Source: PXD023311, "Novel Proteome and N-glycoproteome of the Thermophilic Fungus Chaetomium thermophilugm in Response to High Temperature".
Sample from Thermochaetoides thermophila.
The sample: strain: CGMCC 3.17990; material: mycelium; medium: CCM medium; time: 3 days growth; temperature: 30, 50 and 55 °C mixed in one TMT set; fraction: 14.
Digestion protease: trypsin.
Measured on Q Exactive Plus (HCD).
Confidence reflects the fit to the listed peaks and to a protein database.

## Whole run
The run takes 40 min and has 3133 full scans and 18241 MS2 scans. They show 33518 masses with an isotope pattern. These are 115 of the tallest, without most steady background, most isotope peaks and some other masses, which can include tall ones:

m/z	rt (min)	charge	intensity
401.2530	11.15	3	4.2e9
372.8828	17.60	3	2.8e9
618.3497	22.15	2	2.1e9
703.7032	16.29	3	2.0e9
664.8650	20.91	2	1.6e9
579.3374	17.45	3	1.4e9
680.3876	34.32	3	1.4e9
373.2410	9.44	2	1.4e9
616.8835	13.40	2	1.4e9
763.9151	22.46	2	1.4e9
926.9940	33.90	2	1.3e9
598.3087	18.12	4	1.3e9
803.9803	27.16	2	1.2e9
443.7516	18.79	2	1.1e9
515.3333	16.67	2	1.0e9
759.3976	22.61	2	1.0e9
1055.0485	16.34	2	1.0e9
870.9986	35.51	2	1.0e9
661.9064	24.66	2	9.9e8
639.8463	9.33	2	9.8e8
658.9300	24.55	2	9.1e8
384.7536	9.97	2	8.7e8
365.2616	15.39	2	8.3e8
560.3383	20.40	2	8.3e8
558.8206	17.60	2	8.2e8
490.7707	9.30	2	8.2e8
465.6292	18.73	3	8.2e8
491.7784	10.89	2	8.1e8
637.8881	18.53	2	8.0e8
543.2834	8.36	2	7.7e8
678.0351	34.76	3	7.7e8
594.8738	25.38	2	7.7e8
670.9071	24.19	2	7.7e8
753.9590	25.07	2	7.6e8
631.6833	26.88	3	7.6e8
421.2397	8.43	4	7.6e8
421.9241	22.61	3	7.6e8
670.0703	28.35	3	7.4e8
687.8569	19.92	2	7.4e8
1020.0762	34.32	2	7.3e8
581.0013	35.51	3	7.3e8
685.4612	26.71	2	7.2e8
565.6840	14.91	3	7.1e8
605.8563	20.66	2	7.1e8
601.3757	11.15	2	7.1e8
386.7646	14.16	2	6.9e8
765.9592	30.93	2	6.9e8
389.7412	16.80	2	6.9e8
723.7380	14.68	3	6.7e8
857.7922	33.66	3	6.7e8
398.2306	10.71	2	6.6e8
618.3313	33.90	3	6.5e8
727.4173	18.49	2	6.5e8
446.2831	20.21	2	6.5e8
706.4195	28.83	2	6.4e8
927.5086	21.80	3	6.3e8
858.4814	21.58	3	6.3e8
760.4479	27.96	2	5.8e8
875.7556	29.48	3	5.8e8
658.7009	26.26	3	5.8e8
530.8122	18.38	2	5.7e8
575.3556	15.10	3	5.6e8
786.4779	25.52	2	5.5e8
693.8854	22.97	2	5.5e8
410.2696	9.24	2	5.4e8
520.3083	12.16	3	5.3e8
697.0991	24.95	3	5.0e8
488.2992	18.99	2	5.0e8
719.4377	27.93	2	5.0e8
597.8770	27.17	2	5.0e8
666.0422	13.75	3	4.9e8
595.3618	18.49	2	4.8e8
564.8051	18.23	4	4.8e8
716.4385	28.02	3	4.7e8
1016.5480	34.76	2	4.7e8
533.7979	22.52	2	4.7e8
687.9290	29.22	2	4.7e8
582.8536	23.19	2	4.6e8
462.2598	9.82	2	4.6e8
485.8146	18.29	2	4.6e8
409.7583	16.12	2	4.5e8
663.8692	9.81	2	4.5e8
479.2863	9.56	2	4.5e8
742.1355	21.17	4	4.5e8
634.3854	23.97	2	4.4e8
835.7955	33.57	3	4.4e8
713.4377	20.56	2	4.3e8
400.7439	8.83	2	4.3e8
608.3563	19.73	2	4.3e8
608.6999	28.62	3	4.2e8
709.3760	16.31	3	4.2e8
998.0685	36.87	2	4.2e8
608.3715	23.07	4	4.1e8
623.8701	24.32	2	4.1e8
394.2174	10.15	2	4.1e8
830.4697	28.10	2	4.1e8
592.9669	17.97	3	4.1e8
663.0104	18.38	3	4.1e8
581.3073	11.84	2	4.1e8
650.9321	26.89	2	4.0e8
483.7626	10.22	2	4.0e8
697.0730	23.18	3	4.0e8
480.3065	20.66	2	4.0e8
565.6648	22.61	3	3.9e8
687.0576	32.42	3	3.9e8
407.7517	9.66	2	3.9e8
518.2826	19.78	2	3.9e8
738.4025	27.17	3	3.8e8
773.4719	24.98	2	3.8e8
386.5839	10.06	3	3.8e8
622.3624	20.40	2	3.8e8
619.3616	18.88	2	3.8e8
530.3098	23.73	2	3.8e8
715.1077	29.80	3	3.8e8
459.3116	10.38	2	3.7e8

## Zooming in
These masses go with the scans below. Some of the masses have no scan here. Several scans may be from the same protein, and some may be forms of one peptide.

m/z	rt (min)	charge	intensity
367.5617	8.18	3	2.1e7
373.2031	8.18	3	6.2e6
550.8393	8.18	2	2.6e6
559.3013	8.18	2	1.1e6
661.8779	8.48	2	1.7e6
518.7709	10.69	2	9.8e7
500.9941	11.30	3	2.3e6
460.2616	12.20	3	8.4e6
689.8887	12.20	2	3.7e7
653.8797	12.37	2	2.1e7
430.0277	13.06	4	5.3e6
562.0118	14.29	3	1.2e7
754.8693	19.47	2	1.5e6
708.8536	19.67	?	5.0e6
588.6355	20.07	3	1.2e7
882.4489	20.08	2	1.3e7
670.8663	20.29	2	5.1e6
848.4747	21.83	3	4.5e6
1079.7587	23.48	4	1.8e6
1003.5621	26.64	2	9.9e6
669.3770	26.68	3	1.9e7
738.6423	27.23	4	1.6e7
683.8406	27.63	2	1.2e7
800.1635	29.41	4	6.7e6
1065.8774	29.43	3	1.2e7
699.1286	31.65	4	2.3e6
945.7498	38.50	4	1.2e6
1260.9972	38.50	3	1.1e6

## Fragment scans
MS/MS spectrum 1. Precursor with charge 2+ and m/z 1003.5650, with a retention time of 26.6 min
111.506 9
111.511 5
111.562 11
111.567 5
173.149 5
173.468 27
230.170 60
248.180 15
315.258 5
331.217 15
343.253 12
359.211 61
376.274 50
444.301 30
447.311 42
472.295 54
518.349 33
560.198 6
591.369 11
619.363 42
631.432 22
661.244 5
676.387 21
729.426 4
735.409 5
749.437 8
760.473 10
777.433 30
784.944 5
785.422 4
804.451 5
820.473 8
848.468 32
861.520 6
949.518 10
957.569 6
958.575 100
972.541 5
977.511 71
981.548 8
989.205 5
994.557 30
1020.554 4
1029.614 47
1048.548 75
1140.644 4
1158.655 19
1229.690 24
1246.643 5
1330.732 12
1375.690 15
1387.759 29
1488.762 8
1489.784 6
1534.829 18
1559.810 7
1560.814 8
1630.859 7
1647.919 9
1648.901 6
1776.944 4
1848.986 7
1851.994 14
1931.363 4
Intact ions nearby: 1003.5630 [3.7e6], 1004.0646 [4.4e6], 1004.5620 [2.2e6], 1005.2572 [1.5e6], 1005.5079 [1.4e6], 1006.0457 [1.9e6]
Peptide candidates:
  [TMT6plex]-ELFGTAEAPTELAAK[TMT6plex] | 99%
Annotation:
mz,ion
230.17,intact tag
331.22,a1
359.21,b1
376.27,y1
444.30,a2
447.31,y2
472.30,b2
518.35,y3
591.37,a3
619.36,b3
631.43,y4
676.39,b4
749.44,a5
760.47,y5
777.43,b5
820.47,a6
848.47,b6
861.52,y6
949.52,a7
958.58,y7
977.51,b7
994.56,prec-H2O++
1020.55,a8
1029.61,y8
1048.55,b8
1140.64,y9-H2O
1158.66,y9
1229.69,y10
1246.64,b10
1330.73,y11
1375.69,b11
1387.76,y12
1488.76,b12
1534.83,y13
1559.81,b13
1560.81,b13 M+1
1630.86,b14
1647.92,y14

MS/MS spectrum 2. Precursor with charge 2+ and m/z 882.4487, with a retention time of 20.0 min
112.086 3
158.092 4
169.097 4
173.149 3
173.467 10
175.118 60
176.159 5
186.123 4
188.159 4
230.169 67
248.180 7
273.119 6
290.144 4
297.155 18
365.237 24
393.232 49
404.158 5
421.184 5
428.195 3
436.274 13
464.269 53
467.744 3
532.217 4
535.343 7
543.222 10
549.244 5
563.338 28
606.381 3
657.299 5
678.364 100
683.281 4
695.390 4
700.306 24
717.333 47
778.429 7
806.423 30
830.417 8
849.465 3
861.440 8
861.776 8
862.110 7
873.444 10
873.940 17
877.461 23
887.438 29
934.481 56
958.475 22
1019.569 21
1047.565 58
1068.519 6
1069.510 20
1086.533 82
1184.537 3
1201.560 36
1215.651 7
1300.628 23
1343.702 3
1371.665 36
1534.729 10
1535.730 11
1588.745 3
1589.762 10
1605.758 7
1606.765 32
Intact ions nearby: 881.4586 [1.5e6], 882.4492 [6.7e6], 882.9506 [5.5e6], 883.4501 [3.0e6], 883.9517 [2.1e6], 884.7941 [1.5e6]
Peptide candidates:
  [TMT6plex]-YAVDQAGLPAQMDR | 99%
Annotation:
mz,ion
112.09,R-NH3 immonium
158.09,y1-NH3
169.10,internal PA
175.12,y1
230.17,intact tag
273.12,y2-NH3
290.14,y2
297.16,internal PAQ
365.24,a1
393.23,b1
404.16,y3-NH3
421.18,y3
428.20,internal PAQM
436.27,a2
464.27,b2
532.22,y4-NH3
535.34,a3
543.22,internal PAQMD
549.24,y4
563.34,b3
678.36,b4
700.31,y6-NH3
717.33,y6
778.43,a5
806.42,b5
830.42,y7
849.47,a6
873.44,prec-H2O++
873.94,prec-NH3++
877.46,b6
887.44,y8
934.48,b7
958.48,y9
1019.57,a8
1047.57,b8
1068.52,y10-H2O
1069.51,y10-NH3
1086.53,y10
1184.54,y11-NH3
1201.56,y11
1215.65,b10
1300.63,y12
1343.70,b11
1371.67,y13

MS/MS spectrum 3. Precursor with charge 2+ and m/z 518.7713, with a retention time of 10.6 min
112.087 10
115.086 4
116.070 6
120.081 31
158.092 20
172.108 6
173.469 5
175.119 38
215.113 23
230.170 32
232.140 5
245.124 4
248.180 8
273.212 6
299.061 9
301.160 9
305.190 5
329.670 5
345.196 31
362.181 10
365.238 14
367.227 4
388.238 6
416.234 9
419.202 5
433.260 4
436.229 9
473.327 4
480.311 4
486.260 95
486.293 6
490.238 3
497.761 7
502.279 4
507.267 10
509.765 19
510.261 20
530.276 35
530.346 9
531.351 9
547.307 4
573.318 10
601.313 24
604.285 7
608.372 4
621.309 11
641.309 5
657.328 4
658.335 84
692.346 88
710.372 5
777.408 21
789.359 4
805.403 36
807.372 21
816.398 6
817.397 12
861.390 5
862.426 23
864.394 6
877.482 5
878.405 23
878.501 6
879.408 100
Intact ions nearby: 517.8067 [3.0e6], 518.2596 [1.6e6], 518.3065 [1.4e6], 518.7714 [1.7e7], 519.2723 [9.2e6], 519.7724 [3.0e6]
Peptide candidates:
  [TMT6plex]-DGAGGFAGR | 20%
  [TMT6plex]-DAGGGFAGR | 5%
Two adjacent residues could be the other way round.
Annotation (best match):
mz,ion
112.09,R-NH3 immonium
120.08,F immonium
158.09,y1-NH3
175.12,y1
215.11,y2-NH3
230.17,intact tag
232.14,y2
345.20,b1
490.24,y5-NH3
502.28,a4
507.27,y5
509.77,prec-H2O++
510.26,prec-NH3++
530.28,b4
692.35,y8
777.41,a7
805.40,b7
862.43,b8

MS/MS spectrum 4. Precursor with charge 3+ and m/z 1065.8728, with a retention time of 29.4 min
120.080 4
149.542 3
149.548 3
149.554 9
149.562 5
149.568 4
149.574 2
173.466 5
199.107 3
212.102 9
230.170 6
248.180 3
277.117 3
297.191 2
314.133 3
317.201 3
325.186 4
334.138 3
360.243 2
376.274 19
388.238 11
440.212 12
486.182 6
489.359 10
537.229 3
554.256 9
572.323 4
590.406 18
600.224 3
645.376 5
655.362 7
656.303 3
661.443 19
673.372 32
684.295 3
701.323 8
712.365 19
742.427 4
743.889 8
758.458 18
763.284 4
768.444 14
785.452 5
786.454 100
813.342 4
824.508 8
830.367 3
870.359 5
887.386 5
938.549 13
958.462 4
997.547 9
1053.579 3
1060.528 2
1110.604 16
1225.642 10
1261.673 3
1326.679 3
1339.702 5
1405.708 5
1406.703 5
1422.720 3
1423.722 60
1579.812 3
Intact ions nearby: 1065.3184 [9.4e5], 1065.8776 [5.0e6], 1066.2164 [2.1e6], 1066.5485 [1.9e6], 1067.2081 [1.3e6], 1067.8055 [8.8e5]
Peptide candidates:
  [TMT6plex]-SAPSTIPNIDNFEGVPTDGDNYATLK[TMT6plex] with an M+1 precursor | 98%
Annotation:
mz,ion
120.08,F immonium
199.11,internal PT
212.10,internal PN
230.17,intact tag
277.12,internal FE
314.13,internal PTD
317.20,b1
325.19,internal IPN
334.14,internal FEG
360.24,a2
376.27,y1
388.24,b2
440.21,internal PNID
486.18,internal PTDGD
489.36,y2
554.26,internal PNIDN
572.32,b4
590.41,y3
600.22,internal PTDGDN
645.38,a5
655.36,b5-H2O
661.44,y4
673.37,b5
701.32,internal PNIDNF
712.37,y11++
758.46,a6
768.44,b6-H2O
786.45,b6
824.51,y5
938.55,y6
997.55,b8
1053.58,y7
1110.60,y8
1326.68,y10
1339.70,b11
1405.71,y11-H2O
1406.70,y11-NH3
1423.72,y11
1579.81,y13

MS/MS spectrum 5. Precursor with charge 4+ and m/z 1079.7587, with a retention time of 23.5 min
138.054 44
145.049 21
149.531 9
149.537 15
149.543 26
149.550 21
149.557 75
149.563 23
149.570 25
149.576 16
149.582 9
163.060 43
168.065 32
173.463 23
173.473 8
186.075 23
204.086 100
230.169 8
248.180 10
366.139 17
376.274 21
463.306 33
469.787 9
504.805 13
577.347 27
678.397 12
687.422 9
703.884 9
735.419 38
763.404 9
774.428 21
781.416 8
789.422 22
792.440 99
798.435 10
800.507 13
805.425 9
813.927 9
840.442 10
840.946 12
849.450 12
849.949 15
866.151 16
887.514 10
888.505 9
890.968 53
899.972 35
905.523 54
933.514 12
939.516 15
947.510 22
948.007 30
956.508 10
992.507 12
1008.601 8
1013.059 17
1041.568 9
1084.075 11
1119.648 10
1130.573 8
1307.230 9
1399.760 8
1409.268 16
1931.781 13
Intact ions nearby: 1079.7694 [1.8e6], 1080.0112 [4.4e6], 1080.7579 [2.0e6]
Peptide candidates:
  [TMT6plex]-LSGVTIHAAN[Glycan:HexNAc2Hex8]ETATILGGTNSK[TMT6plex] | 90%
Annotation:
mz,ion
138.05,ox HexNAc fragment
168.07,ox HexNAc-2H2O
186.08,ox HexNAc-H2O
204.09,ox HexNAc
230.17,intact tag
366.14,ox HexHexNAc
376.27,y1
463.31,y2
504.81,b8++
577.35,y3
678.40,y4
687.42,b5
735.42,y5
774.43,y6-H2O
789.42,b14-H2O++
792.44,y6
798.44,b14++
800.51,b6
887.51,y7-H2O
888.51,y7-NH3
905.52,y7
939.52,Y1+++
1008.60,b8
1084.08,y20-NH3++
1119.65,y9
1307.23,Y0++

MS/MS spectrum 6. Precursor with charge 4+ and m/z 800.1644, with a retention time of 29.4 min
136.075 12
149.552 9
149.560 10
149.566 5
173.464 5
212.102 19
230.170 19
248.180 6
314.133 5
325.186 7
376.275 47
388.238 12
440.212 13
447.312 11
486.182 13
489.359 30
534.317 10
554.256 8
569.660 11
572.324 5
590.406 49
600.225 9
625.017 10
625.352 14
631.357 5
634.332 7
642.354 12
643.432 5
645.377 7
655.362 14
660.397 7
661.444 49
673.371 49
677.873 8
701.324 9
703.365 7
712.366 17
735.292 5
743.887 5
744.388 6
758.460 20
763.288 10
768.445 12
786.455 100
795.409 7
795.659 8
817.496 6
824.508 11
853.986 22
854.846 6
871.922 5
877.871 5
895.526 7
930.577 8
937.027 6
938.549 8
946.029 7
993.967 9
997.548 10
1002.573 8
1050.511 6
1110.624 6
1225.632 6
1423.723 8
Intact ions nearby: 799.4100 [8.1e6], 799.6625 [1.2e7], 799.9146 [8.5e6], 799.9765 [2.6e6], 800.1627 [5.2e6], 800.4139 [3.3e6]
Peptide candidates:
  [TMT6plex]-SAPSTIPNIDNFEGVPTDGDNYATLK[TMT6plex] with an M+3 precursor | 98%
Annotation:
mz,ion
136.08,Y immonium
212.10,internal PN
230.17,intact tag
314.13,internal PTD
325.19,internal IPN
376.28,y1
388.24,b2
440.21,internal PNID
486.18,internal PTDGD
489.36,y2
554.26,internal PNIDN
572.32,b4
590.41,y3
600.23,internal PTDGDN
643.43,y4-H2O
645.38,a5
655.36,b5-H2O
661.44,y4
673.37,b5
701.32,internal PNIDNF
703.37,y11-H2O++
712.37,y11++
758.46,a6
768.45,b6-H2O
786.46,b6
824.51,y5
938.55,y6
997.55,b8
1110.62,b9
1225.63,y9
1423.72,y11

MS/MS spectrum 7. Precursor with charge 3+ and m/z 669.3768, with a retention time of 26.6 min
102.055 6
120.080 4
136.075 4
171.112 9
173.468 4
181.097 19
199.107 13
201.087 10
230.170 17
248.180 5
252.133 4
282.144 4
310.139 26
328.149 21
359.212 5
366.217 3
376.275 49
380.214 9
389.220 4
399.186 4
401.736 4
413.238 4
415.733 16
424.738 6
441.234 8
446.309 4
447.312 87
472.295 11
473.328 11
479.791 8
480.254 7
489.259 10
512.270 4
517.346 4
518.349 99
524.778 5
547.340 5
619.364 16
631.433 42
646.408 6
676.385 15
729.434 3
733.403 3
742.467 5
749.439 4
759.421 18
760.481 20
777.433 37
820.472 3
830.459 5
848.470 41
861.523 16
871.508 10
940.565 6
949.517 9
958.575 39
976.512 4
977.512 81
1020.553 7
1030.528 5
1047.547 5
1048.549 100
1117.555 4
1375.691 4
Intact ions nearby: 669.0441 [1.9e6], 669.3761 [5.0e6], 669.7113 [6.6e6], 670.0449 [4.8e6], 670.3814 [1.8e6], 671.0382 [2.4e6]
Same neutral mass as scan 1, at another charge and at about the same time. The peaks in common include that scan's b11, y1, y2, y3, y4, y5, y6 and y7.
Peptide candidates:
  [TMT6plex]-ELFGTAEAPTELAAK[TMT6plex] | 99%
Annotation:
mz,ion
102.06,E immonium
120.08,F immonium
171.11,internal PT-CO
181.10,internal PT-H2O
199.11,internal PT
201.09,internal AE
230.17,intact tag
310.14,internal PTE-H2O
328.15,internal PTE
359.21,b1
376.28,y1
399.19,internal EAPT
441.23,internal PTEL
447.31,y2
472.30,b2
479.79,y7++
512.27,internal PTELA
518.35,y3
619.36,b3
631.43,y4
676.39,b4
742.47,y5-H2O
749.44,a5
759.42,b5-H2O
760.48,y5
777.43,b5
820.47,a6
830.46,b6-H2O
848.47,b6
861.52,y6
940.57,y7-H2O
949.52,a7
958.58,y7
977.51,b7
1020.55,a8
1048.55,b8
1375.69,b11

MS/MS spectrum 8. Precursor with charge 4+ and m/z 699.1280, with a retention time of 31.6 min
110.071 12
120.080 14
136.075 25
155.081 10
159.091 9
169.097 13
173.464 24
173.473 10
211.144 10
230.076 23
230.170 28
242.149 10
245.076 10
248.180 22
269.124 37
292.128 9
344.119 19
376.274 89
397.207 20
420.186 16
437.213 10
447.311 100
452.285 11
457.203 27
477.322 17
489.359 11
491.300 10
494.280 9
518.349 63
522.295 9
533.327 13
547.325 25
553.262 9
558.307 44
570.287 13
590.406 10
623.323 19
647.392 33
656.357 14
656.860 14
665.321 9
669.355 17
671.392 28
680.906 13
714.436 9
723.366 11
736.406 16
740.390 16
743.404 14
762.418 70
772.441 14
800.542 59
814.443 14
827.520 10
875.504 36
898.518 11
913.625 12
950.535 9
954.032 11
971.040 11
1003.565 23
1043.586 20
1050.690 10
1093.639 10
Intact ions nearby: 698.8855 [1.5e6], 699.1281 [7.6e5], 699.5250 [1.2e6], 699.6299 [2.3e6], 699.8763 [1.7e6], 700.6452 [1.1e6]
Peptide candidates:
  NDNLLVAPLIQYQPGNPALDEAAK[TMT6plex] | 99%
Annotation:
mz,ion
136.08,Y immonium
155.08,internal PG
169.10,internal AP
211.14,internal PL
230.08,b2
230.17,intact tag
242.15,internal IQ
245.08,internal DE
269.12,internal PGN
292.13,internal QY
344.12,b3
376.27,y1
397.21,internal PALD
420.19,internal QYQ
437.21,internal PGNPA
447.31,y2
452.29,internal PLIQ
457.20,b4
518.35,y3
522.30,y8++
553.26,b5-NH3
570.29,b5
647.39,y4
656.36,y11++
656.86,y11++ M+1
669.36,b6
723.37,b7-NH3
740.39,b7
743.40,internal PLIQYQ
762.42,y5
875.50,y6
950.54,b9
1043.59,y8

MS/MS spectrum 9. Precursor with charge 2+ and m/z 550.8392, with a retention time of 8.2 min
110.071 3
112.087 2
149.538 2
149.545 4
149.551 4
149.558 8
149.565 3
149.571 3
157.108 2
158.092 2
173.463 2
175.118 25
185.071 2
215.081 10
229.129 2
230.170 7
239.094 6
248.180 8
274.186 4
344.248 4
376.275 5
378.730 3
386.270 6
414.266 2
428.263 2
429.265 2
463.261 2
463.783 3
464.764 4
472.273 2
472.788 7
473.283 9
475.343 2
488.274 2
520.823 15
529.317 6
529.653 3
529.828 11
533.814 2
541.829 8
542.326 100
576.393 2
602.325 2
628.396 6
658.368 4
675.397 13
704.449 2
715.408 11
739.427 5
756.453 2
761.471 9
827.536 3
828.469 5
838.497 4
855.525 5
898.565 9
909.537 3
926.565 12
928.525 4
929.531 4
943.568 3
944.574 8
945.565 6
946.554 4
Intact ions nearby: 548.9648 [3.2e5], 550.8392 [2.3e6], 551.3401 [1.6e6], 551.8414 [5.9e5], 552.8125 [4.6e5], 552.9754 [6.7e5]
Peptide candidates:
  [TMT6plex]-RLEQVAR | 98%
Annotation:
mz,ion
112.09,R-NH3 immonium
157.11,y1-H2O
158.09,y1-NH3
175.12,y1
229.13,y2-NH3
230.17,intact tag
378.73,b4++
386.27,b1
428.26,b5++
463.78,b6++
473.28,y4
541.83,prec-H2O++
542.33,prec-NH3++
602.33,y5
628.40,b3
715.41,y6
739.43,b4-NH3
756.45,b4
838.50,b5-NH3
855.53,b5
898.57,a6
909.54,b6-NH3
926.57,b6

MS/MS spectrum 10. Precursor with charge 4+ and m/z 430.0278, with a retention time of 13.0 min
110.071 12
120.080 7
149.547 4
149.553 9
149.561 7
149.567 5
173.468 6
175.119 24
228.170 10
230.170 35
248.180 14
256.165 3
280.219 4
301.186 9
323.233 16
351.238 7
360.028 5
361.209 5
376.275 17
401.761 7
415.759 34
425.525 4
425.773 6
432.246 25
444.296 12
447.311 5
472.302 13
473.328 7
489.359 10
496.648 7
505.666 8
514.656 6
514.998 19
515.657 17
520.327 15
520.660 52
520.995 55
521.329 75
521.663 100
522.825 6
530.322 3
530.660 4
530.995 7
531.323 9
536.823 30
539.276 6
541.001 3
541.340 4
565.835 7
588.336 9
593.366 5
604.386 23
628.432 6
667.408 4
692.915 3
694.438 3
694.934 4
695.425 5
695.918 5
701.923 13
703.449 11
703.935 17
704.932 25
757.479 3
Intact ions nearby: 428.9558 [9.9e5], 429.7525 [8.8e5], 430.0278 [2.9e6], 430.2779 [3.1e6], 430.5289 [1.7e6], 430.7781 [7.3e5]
Peptide candidates:
  [TMT6plex]-K[TMT6plex]NELELK[TMT6plex]R | 45%
  [TMT6plex]-K[TMT6plex]ENLERLK[TMT6plex] | 45%
Different peptides fit this precursor.
Annotation (best match):
mz,ion
175.12,y1
230.17,intact tag
323.23,y3++
351.24,b2++
415.76,b3++
425.53,prec-H2O++++
425.77,prec-NH3++++
444.30,y5++
472.30,b4++
515.00,b7+++
536.82,b5++
565.84,y7++
593.37,b6++
628.43,y3-NH3
757.48,y4-NH3

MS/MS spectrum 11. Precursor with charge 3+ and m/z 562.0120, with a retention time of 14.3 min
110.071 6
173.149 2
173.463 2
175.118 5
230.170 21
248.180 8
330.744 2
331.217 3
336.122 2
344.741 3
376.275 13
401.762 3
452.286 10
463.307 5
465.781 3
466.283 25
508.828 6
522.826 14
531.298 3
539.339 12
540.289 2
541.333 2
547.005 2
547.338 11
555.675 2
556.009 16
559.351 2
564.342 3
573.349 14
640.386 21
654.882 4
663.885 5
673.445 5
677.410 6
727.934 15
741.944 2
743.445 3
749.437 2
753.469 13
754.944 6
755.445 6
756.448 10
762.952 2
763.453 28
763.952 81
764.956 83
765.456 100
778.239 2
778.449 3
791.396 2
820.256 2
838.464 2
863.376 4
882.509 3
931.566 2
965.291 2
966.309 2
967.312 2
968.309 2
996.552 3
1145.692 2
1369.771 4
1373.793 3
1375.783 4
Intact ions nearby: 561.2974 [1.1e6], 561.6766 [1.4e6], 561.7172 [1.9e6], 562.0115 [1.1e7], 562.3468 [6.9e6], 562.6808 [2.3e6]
Peptide candidates:
  [TMT6plex]-TK[TMT6plex]NELTYK[TMT6plex] | 99%
Annotation:
mz,ion
230.17,intact tag
331.22,b1
344.74,b2++
376.28,y1
401.76,b3++
466.28,b4++
522.83,b5++
539.34,y2
556.01,prec-H2O+++
564.34,b6-H2O++
573.35,b6++
640.39,y3
654.88,b7++
677.41,y7++
753.47,y4
882.51,y5
931.57,b4
996.55,y6
1145.69,b6

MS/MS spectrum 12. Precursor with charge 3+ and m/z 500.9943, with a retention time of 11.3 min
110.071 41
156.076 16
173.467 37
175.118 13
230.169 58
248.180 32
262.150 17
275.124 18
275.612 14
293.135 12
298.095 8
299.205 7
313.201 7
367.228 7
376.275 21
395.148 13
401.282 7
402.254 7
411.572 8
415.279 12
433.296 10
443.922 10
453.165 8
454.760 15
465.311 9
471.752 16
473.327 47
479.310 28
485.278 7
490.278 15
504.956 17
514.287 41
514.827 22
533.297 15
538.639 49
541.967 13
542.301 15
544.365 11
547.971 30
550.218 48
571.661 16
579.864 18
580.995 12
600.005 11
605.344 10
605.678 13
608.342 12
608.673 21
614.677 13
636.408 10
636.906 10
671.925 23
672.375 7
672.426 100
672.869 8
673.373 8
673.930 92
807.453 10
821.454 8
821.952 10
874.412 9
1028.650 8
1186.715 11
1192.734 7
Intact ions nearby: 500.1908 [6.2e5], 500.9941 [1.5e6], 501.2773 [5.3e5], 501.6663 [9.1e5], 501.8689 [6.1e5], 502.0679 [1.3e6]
Peptide candidates:
  [TMT6plex]-IK[TMT6plex]EQAPK[TMT6plex] | 99%
Annotation:
mz,ion
230.17,intact tag
376.28,y1
415.28,b3++
473.33,y2
479.31,b4++
514.83,b5++
544.37,y3
579.86,y6++
672.43,y4
1028.65,b5

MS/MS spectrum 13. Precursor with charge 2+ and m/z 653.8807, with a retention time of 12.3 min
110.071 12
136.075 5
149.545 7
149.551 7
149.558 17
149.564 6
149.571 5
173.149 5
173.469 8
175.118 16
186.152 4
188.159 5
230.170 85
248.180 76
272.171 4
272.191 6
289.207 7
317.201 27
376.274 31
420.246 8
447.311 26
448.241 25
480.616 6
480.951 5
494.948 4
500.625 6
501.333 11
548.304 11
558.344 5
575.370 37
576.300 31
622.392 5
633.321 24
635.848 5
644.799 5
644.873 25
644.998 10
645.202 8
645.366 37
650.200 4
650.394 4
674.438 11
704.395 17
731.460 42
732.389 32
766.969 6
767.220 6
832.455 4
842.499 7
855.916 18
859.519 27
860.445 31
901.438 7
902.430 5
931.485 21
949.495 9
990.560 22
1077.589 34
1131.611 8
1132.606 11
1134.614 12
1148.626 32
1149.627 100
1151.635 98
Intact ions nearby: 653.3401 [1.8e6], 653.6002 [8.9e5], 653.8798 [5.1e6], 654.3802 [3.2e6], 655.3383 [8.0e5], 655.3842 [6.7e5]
Peptide candidates:
  [TMT6plex]-SMQGVQAK[TMT6plex] | 99%
Annotation:
mz,ion
230.17,intact tag
289.21,a1
317.20,b1
376.27,y1
420.25,a2
447.31,y2
448.24,b2
548.30,a3
558.34,y3-NH3
575.37,y3
576.30,b3
633.32,b4
644.87,prec-H2O++
645.37,prec-NH3++
674.44,y4
704.40,a5
731.46,y5
732.39,b5
832.46,a6
842.50,y6-NH3
859.52,y6
860.45,b6
931.49,b7
990.56,y7

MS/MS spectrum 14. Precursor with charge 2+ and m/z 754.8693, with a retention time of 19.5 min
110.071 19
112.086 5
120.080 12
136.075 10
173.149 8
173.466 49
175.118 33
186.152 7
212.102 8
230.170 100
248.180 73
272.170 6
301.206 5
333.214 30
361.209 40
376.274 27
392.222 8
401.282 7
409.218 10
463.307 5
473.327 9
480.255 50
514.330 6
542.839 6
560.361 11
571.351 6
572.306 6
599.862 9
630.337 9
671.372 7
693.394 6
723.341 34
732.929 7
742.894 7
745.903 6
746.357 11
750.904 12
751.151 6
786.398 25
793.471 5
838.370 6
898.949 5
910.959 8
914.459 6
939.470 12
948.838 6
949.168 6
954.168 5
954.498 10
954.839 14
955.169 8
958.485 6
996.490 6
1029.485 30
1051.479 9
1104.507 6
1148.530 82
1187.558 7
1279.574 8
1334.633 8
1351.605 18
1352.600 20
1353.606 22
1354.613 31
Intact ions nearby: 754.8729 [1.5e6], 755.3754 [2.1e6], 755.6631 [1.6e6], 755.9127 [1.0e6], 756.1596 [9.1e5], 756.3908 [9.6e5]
Peptide candidates:
  [TMT6plex]-MPNVDQDTGFR | 99%
Annotation:
mz,ion
112.09,R-NH3 immonium
120.08,F immonium
175.12,y1
230.17,intact tag
333.21,a1
361.21,b1
480.26,y4
572.31,b3
671.37,b4
723.34,y6
746.36,prec-NH3++
786.40,b5
838.37,y7
914.46,b6
1029.49,b7
1051.48,y9
1148.53,y10
1187.56,b9
1334.63,b10

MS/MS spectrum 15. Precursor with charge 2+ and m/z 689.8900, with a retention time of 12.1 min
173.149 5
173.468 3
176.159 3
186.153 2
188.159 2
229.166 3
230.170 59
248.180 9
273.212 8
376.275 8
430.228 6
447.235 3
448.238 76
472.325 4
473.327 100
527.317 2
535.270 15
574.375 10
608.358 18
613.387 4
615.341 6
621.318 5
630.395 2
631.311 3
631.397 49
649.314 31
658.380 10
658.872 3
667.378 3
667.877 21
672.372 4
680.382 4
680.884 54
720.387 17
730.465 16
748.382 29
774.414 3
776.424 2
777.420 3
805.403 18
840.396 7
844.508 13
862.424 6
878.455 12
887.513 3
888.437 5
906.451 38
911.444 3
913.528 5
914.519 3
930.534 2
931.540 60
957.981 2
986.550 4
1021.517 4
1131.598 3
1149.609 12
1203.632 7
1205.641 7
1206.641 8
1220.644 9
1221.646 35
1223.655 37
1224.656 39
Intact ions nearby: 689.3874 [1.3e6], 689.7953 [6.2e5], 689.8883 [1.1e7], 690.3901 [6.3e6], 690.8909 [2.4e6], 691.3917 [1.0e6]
Peptide candidates:
  [TMT6plex]-W[Dioxidation]SNVGTPK[TMT6plex] | 90%
Annotation:
mz,ion
230.17,intact tag
376.28,y1
448.24,b1
473.33,y2
535.27,b2
574.38,y3
613.39,y4-H2O
621.32,a3
631.40,y4
649.31,b3
680.88,prec-H2O++
720.39,a4
730.47,y5
748.38,b4
805.40,b5
844.51,y6
878.46,a6
888.44,b6-H2O
906.45,b6
913.53,y7-H2O
914.52,y7-NH3
931.54,y7

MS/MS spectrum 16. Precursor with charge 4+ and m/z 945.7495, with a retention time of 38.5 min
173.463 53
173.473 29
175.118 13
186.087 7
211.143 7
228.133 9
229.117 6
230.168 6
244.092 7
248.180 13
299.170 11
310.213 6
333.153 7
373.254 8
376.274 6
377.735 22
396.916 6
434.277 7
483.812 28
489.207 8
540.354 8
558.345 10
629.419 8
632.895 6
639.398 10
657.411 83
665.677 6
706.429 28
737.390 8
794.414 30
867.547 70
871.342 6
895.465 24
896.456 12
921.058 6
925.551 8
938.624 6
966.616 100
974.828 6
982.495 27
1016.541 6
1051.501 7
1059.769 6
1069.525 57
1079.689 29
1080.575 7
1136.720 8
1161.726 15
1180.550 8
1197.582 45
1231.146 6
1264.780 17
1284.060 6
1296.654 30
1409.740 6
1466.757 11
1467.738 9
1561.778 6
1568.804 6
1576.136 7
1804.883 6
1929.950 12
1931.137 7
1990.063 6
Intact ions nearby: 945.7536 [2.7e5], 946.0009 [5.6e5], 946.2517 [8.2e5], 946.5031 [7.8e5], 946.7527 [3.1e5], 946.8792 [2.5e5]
Peptide candidates:
  [TMT6plex]-IQSVPLVIGQFMEAIDQNTGIVQSSTGSNYVVR | 99%
Annotation:
mz,ion
175.12,y1
186.09,internal GQ
211.14,internal PL
228.13,internal VQ
229.12,internal ID
230.17,intact tag
244.09,internal DQ
299.17,internal IGQ
310.21,internal VPL
333.15,internal GQF
373.25,y3
558.35,b3
629.42,a4
639.40,b4-H2O
657.41,b4
737.39,y6
794.41,y7
867.55,b6
895.47,y8
896.46,y17-H2O++
938.62,a7
966.62,b7
982.50,y9
1069.53,y10
1136.72,b9
1180.55,y11-NH3
1197.58,y11
1264.78,b10
1296.65,y12
1409.74,y13
1466.76,y14

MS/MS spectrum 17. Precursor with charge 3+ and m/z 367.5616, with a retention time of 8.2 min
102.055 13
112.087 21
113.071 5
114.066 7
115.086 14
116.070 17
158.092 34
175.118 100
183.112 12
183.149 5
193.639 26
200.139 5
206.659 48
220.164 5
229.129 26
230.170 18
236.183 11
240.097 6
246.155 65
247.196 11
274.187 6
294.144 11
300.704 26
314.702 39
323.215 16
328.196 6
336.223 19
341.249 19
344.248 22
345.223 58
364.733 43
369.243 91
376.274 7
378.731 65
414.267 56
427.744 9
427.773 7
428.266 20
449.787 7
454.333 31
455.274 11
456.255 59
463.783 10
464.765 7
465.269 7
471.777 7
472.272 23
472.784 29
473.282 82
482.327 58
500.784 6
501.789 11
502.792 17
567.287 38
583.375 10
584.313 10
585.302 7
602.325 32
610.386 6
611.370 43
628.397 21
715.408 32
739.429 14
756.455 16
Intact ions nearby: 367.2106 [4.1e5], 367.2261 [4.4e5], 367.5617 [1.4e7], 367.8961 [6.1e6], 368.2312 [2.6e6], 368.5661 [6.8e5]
Same neutral mass as scan 9, at another charge and at about the same time. Recurring here: that scan's b4, b4++, b5++, b6++, y1, y4, y5 and y6.
Peptide candidates:
  [TMT6plex]-RLEQVAR | 99%
Annotation:
mz,ion
102.06,E immonium
112.09,R-NH3 immonium
158.09,y1-NH3
175.12,y1
193.64,b1++
229.13,y2-NH3
230.17,intact tag
246.16,y2
314.70,b3++
328.20,y3-NH3
345.22,y3
378.73,b4++
428.27,b5++
455.27,b6-NH3++
456.26,y4-NH3
463.78,b6++
473.28,y4
482.33,b2-NH3
584.31,y5-H2O
585.30,y5-NH3
602.33,y5
610.39,b3-H2O
611.37,b3-NH3
628.40,b3
715.41,y6
739.43,b4-NH3
756.46,b4

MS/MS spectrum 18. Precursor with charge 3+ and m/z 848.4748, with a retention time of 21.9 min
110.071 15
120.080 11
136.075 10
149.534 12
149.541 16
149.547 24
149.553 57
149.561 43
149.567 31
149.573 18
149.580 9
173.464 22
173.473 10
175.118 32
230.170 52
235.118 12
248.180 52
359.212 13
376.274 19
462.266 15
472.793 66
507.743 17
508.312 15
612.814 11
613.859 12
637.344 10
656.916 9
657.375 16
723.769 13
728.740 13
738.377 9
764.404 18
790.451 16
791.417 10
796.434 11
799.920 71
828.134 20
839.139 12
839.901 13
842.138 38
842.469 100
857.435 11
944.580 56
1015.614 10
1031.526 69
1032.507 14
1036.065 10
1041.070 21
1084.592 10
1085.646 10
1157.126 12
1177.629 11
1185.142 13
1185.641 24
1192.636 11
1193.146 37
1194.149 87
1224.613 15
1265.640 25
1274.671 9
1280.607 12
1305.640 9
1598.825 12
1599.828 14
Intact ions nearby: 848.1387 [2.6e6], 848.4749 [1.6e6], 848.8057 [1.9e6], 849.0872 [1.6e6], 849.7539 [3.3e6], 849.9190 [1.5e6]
Peptide candidates: no peptide assigned

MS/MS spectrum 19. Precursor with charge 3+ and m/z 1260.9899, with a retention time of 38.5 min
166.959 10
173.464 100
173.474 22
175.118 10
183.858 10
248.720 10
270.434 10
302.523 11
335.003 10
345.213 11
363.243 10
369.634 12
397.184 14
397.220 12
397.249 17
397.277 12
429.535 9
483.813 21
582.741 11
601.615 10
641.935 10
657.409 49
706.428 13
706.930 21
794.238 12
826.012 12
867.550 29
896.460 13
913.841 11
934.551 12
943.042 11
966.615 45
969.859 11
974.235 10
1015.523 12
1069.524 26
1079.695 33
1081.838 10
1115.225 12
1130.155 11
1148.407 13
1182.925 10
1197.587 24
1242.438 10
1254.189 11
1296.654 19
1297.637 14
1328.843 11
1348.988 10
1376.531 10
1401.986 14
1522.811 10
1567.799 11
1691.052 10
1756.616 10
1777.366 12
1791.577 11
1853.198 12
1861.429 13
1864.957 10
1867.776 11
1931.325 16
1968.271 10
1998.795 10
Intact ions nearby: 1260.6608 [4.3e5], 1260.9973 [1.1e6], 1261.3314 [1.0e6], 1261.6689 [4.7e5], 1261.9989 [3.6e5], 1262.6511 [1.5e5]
Relative to scan 16, this peptide measures about 0.98 Da heavier. Shared peaks include scan 16's b4, b6, b7, y1, y10, y11 and y12.
Peptide candidates:
  [TMT6plex]-IQSVPLVIGQFMEAIDQN[Deamidated]TGIVQSSTGSNYVVR | 65%
  [TMT6plex]-IQSVPLVIGQFMEAIDQ[Deamidated]NTGIVQSSTGSNYVVR | 15%
  [TMT6plex]-IQSVPLVIGQFMEAIDQNTGIVQSSTGSNYVVR with an M+1 precursor | 5%
A deamidated peptide is hard to tell from a heavier isotope of the unmodified one.
Annotation (best match):
mz,ion
175.12,y1
657.41,b4
867.55,b6
966.62,b7
1069.52,y10
1079.70,b8
1197.59,y11
1296.65,y12
1567.80,y15

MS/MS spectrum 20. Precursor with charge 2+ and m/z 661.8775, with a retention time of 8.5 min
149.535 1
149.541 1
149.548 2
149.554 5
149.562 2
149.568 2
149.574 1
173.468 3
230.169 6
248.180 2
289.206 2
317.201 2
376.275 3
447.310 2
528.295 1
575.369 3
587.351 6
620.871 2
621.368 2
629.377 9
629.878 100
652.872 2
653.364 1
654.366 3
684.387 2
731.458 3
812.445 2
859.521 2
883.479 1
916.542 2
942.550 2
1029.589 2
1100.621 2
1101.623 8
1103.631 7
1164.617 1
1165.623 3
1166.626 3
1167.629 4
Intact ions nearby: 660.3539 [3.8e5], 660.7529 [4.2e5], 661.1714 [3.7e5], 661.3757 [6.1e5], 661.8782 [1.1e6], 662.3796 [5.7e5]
Relative to scan 13, this peptide measures about 15.99 Da heavier. Shared peaks include scan 13's b1, y1, y2, y3, y5 and y6.
Peptide candidates:
  [TMT6plex]-SM[Oxidation]QGVQAK[TMT6plex] | 90%
Annotation:
mz,ion
230.17,intact tag
289.21,a1
317.20,b1
376.28,y1
447.31,y2
528.30,b3-CH4SO
575.37,y3
629.88,prec-CH4SO++
652.87,prec-H2O++
653.36,prec-NH3++
684.39,b5-CH4SO
731.46,y5
812.45,b6-CH4SO
859.52,y6
883.48,b7-CH4SO
942.55,y7-CH4SO

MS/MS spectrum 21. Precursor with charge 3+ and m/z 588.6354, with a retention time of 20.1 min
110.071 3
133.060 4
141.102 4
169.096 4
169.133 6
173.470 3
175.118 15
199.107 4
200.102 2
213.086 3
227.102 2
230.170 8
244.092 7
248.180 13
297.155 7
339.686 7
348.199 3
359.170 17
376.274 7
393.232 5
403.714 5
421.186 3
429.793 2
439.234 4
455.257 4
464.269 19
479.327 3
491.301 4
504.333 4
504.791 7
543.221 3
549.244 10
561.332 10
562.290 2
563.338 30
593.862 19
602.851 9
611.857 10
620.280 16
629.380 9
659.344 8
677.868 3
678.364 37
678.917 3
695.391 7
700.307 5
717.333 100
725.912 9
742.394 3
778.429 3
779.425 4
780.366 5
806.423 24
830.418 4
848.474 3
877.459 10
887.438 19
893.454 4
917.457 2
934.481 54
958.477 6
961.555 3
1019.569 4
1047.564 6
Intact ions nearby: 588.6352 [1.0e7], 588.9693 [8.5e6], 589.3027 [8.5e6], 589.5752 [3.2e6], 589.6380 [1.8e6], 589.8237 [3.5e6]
The same neutral mass as scan 2, in a different charge state and at about the same time. Shared peaks include that scan's b8, y1, y3, y4, y6, y7, y8 and y9.
Peptide candidates:
  [TMT6plex]-YAVDQAGLPAQMDR | 99%
Annotation:
mz,ion
141.10,internal PA-CO
169.10,internal PA
175.12,y1
200.10,internal QA
230.17,intact tag
244.09,internal DQ
297.16,internal PAQ
359.17,y6++
393.23,b1
421.19,y3
464.27,b2
543.22,internal PAQMD
549.24,y4
563.34,b3
620.28,y5
678.36,b4
700.31,y6-NH3
717.33,y6
778.43,a5
806.42,b5
830.42,y7
877.46,b6
887.44,y8
917.46,b7-NH3
934.48,b7
958.48,y9
1019.57,a8
1047.56,b8
Further peaks fit a co-eluting peptide: [TMT6plex]-FETLQLHAGQEPDPTTNAR, charge 4, m/z 589.30; its peaks: y5 562.29, y6 659.34, b5 848.47, b6 961.56

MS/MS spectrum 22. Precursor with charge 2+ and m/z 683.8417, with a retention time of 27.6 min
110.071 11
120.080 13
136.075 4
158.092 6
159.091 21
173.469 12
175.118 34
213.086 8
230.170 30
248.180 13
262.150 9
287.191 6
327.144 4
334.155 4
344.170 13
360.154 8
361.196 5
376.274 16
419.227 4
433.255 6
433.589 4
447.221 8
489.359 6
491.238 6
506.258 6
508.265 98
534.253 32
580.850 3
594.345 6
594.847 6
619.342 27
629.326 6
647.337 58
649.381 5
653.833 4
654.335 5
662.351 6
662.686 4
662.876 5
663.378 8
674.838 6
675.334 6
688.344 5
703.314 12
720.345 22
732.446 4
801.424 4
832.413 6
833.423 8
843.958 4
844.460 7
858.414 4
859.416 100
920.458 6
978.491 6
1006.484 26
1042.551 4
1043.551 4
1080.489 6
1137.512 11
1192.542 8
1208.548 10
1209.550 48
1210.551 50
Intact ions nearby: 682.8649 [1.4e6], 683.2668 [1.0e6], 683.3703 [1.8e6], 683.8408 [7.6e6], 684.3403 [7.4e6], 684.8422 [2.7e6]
Peptide candidates:
  [TMT6plex]-GC[Carbamidomethyl]SIPDFWR | 99%
Annotation:
mz,ion
120.08,F immonium
158.09,y1-NH3
159.09,W immonium
175.12,y1
213.09,internal PD
230.17,intact tag
287.19,b1
334.16,internal FW
344.17,y2-NH3
360.15,internal PDF
361.20,y2
419.23,a2
447.22,b2
491.24,y3-NH3
506.26,a3
508.27,y3
534.25,b3
619.34,a4
629.33,b4-H2O
647.34,b4
674.84,prec-H2O++
675.33,prec-NH3++
703.31,y5-NH3
720.35,y5
833.42,y6
859.42,b6
920.46,y7
978.49,a7
1006.48,b7
1080.49,y8

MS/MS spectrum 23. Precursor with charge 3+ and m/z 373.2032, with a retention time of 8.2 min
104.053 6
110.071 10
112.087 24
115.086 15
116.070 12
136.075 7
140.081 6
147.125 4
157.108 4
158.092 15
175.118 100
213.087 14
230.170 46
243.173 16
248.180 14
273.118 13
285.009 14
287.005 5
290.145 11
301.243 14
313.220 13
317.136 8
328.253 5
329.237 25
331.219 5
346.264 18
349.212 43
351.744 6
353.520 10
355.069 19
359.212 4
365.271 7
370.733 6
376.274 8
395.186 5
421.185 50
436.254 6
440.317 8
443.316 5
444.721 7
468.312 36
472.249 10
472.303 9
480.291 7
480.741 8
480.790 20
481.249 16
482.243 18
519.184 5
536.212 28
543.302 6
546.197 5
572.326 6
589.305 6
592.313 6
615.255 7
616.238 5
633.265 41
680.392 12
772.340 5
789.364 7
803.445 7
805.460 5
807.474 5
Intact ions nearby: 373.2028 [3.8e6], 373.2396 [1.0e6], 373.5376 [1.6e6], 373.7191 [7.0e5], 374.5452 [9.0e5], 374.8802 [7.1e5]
Peptide candidates:
  [TMT6plex]-VRPDMDR | 99%
Annotation:
mz,ion
104.05,M immonium
112.09,R-NH3 immonium
157.11,y1-H2O
158.09,y1-NH3
175.12,y1
213.09,internal PD
230.17,intact tag
243.17,b2++
273.12,y2-NH3
290.15,y2
301.24,a1
317.14,y5++
329.24,b1
349.21,b4++
395.19,y6++
421.19,y3
468.31,b2-NH3
472.25,b6++
519.18,y4-NH3
536.21,y4
615.26,y5-H2O
616.24,y5-NH3
633.27,y5
680.39,b4-NH3
772.34,y6-NH3
789.36,y6

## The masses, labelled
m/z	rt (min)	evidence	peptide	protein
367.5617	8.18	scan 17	[TMT6plex]-RLEQVAR	RHO1 GDP-GTP exchange protein 1-like protein (G0RZY6)
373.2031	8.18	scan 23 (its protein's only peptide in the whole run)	[TMT6plex]-VRPDMDR	Pumilio homology domain family member 3 (G0S4R7) (rests on one peptide)
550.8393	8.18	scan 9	[TMT6plex]-RLEQVAR	RHO1 GDP-GTP exchange protein 1-like protein (G0RZY6)
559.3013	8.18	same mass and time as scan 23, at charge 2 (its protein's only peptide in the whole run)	[TMT6plex]-VRPDMDR	Pumilio homology domain family member 3 (G0S4R7) (rests on one peptide)
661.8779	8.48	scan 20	[TMT6plex]-SM[Oxidation]QGVQAK[TMT6plex]	Putative FAD binding protein (G0S9Q6)
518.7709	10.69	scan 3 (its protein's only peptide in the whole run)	[TMT6plex]-DGAGGFAGR (only a guess)	Uncharacterized protein (G0SHX5), if the peptide is right (rests on one peptide)
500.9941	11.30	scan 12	[TMT6plex]-IK[TMT6plex]EQAPK[TMT6plex]	RHO1 GDP-GTP exchange protein 1-like protein (G0RZY6)
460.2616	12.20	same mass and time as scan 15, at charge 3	[TMT6plex]-W[Dioxidation]SNVGTPK[TMT6plex]	Putative FAD binding protein (G0S9Q6)
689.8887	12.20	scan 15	[TMT6plex]-W[Dioxidation]SNVGTPK[TMT6plex]	Putative FAD binding protein (G0S9Q6)
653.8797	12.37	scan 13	[TMT6plex]-SMQGVQAK[TMT6plex]	Putative FAD binding protein (G0S9Q6)
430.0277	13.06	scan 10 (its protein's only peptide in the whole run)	[TMT6plex]-K[TMT6plex]NELELK[TMT6plex]R (only a guess)	choline-phosphate cytidylyltransferase (G0S9I0), if the peptide is right (rests on one peptide)
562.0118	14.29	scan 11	[TMT6plex]-TK[TMT6plex]NELTYK[TMT6plex]	RHO1 GDP-GTP exchange protein 1-like protein (G0RZY6)
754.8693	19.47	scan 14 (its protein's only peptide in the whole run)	[TMT6plex]-MPNVDQDTGFR	Putative molybdenum ion binding protein (G0S5H8) (rests on one peptide)
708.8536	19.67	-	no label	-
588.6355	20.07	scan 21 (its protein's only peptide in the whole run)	[TMT6plex]-YAVDQAGLPAQMDR	MAP kinase kinase-like protein (G0SDA6) (rests on one peptide)
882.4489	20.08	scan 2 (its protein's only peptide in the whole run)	[TMT6plex]-YAVDQAGLPAQMDR	MAP kinase kinase-like protein (G0SDA6) (rests on one peptide)
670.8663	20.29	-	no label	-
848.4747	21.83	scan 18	no label	-
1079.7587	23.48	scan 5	[TMT6plex]-LSGVTIHAAN[Glycan:HexNAc2Hex8]ETATILGGTNSK[TMT6plex]	Putative FAD binding protein (G0S9Q6)
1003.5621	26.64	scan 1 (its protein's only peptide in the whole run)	[TMT6plex]-ELFGTAEAPTELAAK[TMT6plex]	U2 small nuclear ribonucleoprotein A' (G0S6F0) (rests on one peptide)
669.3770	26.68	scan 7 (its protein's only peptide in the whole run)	[TMT6plex]-ELFGTAEAPTELAAK[TMT6plex]	U2 small nuclear ribonucleoprotein A' (G0S6F0) (rests on one peptide)
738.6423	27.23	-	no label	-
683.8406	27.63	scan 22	[TMT6plex]-GC[Carbamidomethyl]SIPDFWR	Putative FAD binding protein (G0S9Q6)
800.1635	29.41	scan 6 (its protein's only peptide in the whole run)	[TMT6plex]-SAPSTIPNIDNFEGVPTDGDNYATLK[TMT6plex] with an M+3 precursor	26S proteasome regulatory subunit 6B homolog (G0S283) (rests on one peptide)
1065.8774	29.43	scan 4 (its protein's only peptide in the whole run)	[TMT6plex]-SAPSTIPNIDNFEGVPTDGDNYATLK[TMT6plex] with an M+1 precursor	26S proteasome regulatory subunit 6B homolog (G0S283) (rests on one peptide)
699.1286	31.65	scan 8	NDNLLVAPLIQYQPGNPALDEAAK[TMT6plex]	Putative FAD binding protein (G0S9Q6)
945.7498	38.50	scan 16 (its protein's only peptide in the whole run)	[TMT6plex]-IQSVPLVIGQFMEAIDQNTGIVQSSTGSNYVVR	26S proteasome regulatory subunit 6B homolog (G0S283) (rests on one peptide)
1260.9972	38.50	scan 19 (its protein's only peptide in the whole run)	[TMT6plex]-IQSVPLVIGQFMEAIDQN[Deamidated]TGIVQSSTGSNYVVR (uncertain)	26S proteasome regulatory subunit 6B homolog (G0S283) (rests on one peptide)

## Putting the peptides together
- Scans 4, 6, 16 and 19: 2 peptides of 26S proteasome regulatory subunit 6B homolog (CTHT_0016320, G0S283, Chaetomium thermophilum). These scans cover residues 19-44 and 81-113 of its 420 residues.
- Scans 5, 8, 13, 15, 20 and 22: 5 peptides of Putative FAD binding protein (CTHT_0046740, G0S9Q6, Chaetomium thermophilum). These scans cover residues 45-53, 79-86, 140-161, 407-414 and 425-448 of its 514 residues.
- Scans 9, 11, 12 and 17: 3 peptides of RHO1 GDP-GTP exchange protein 1-like protein (CTHT_0008080, G0RZY6, Chaetomium thermophilum). These scans cover residues 408-415, 515-521 and 978-984 of its 1306 residues.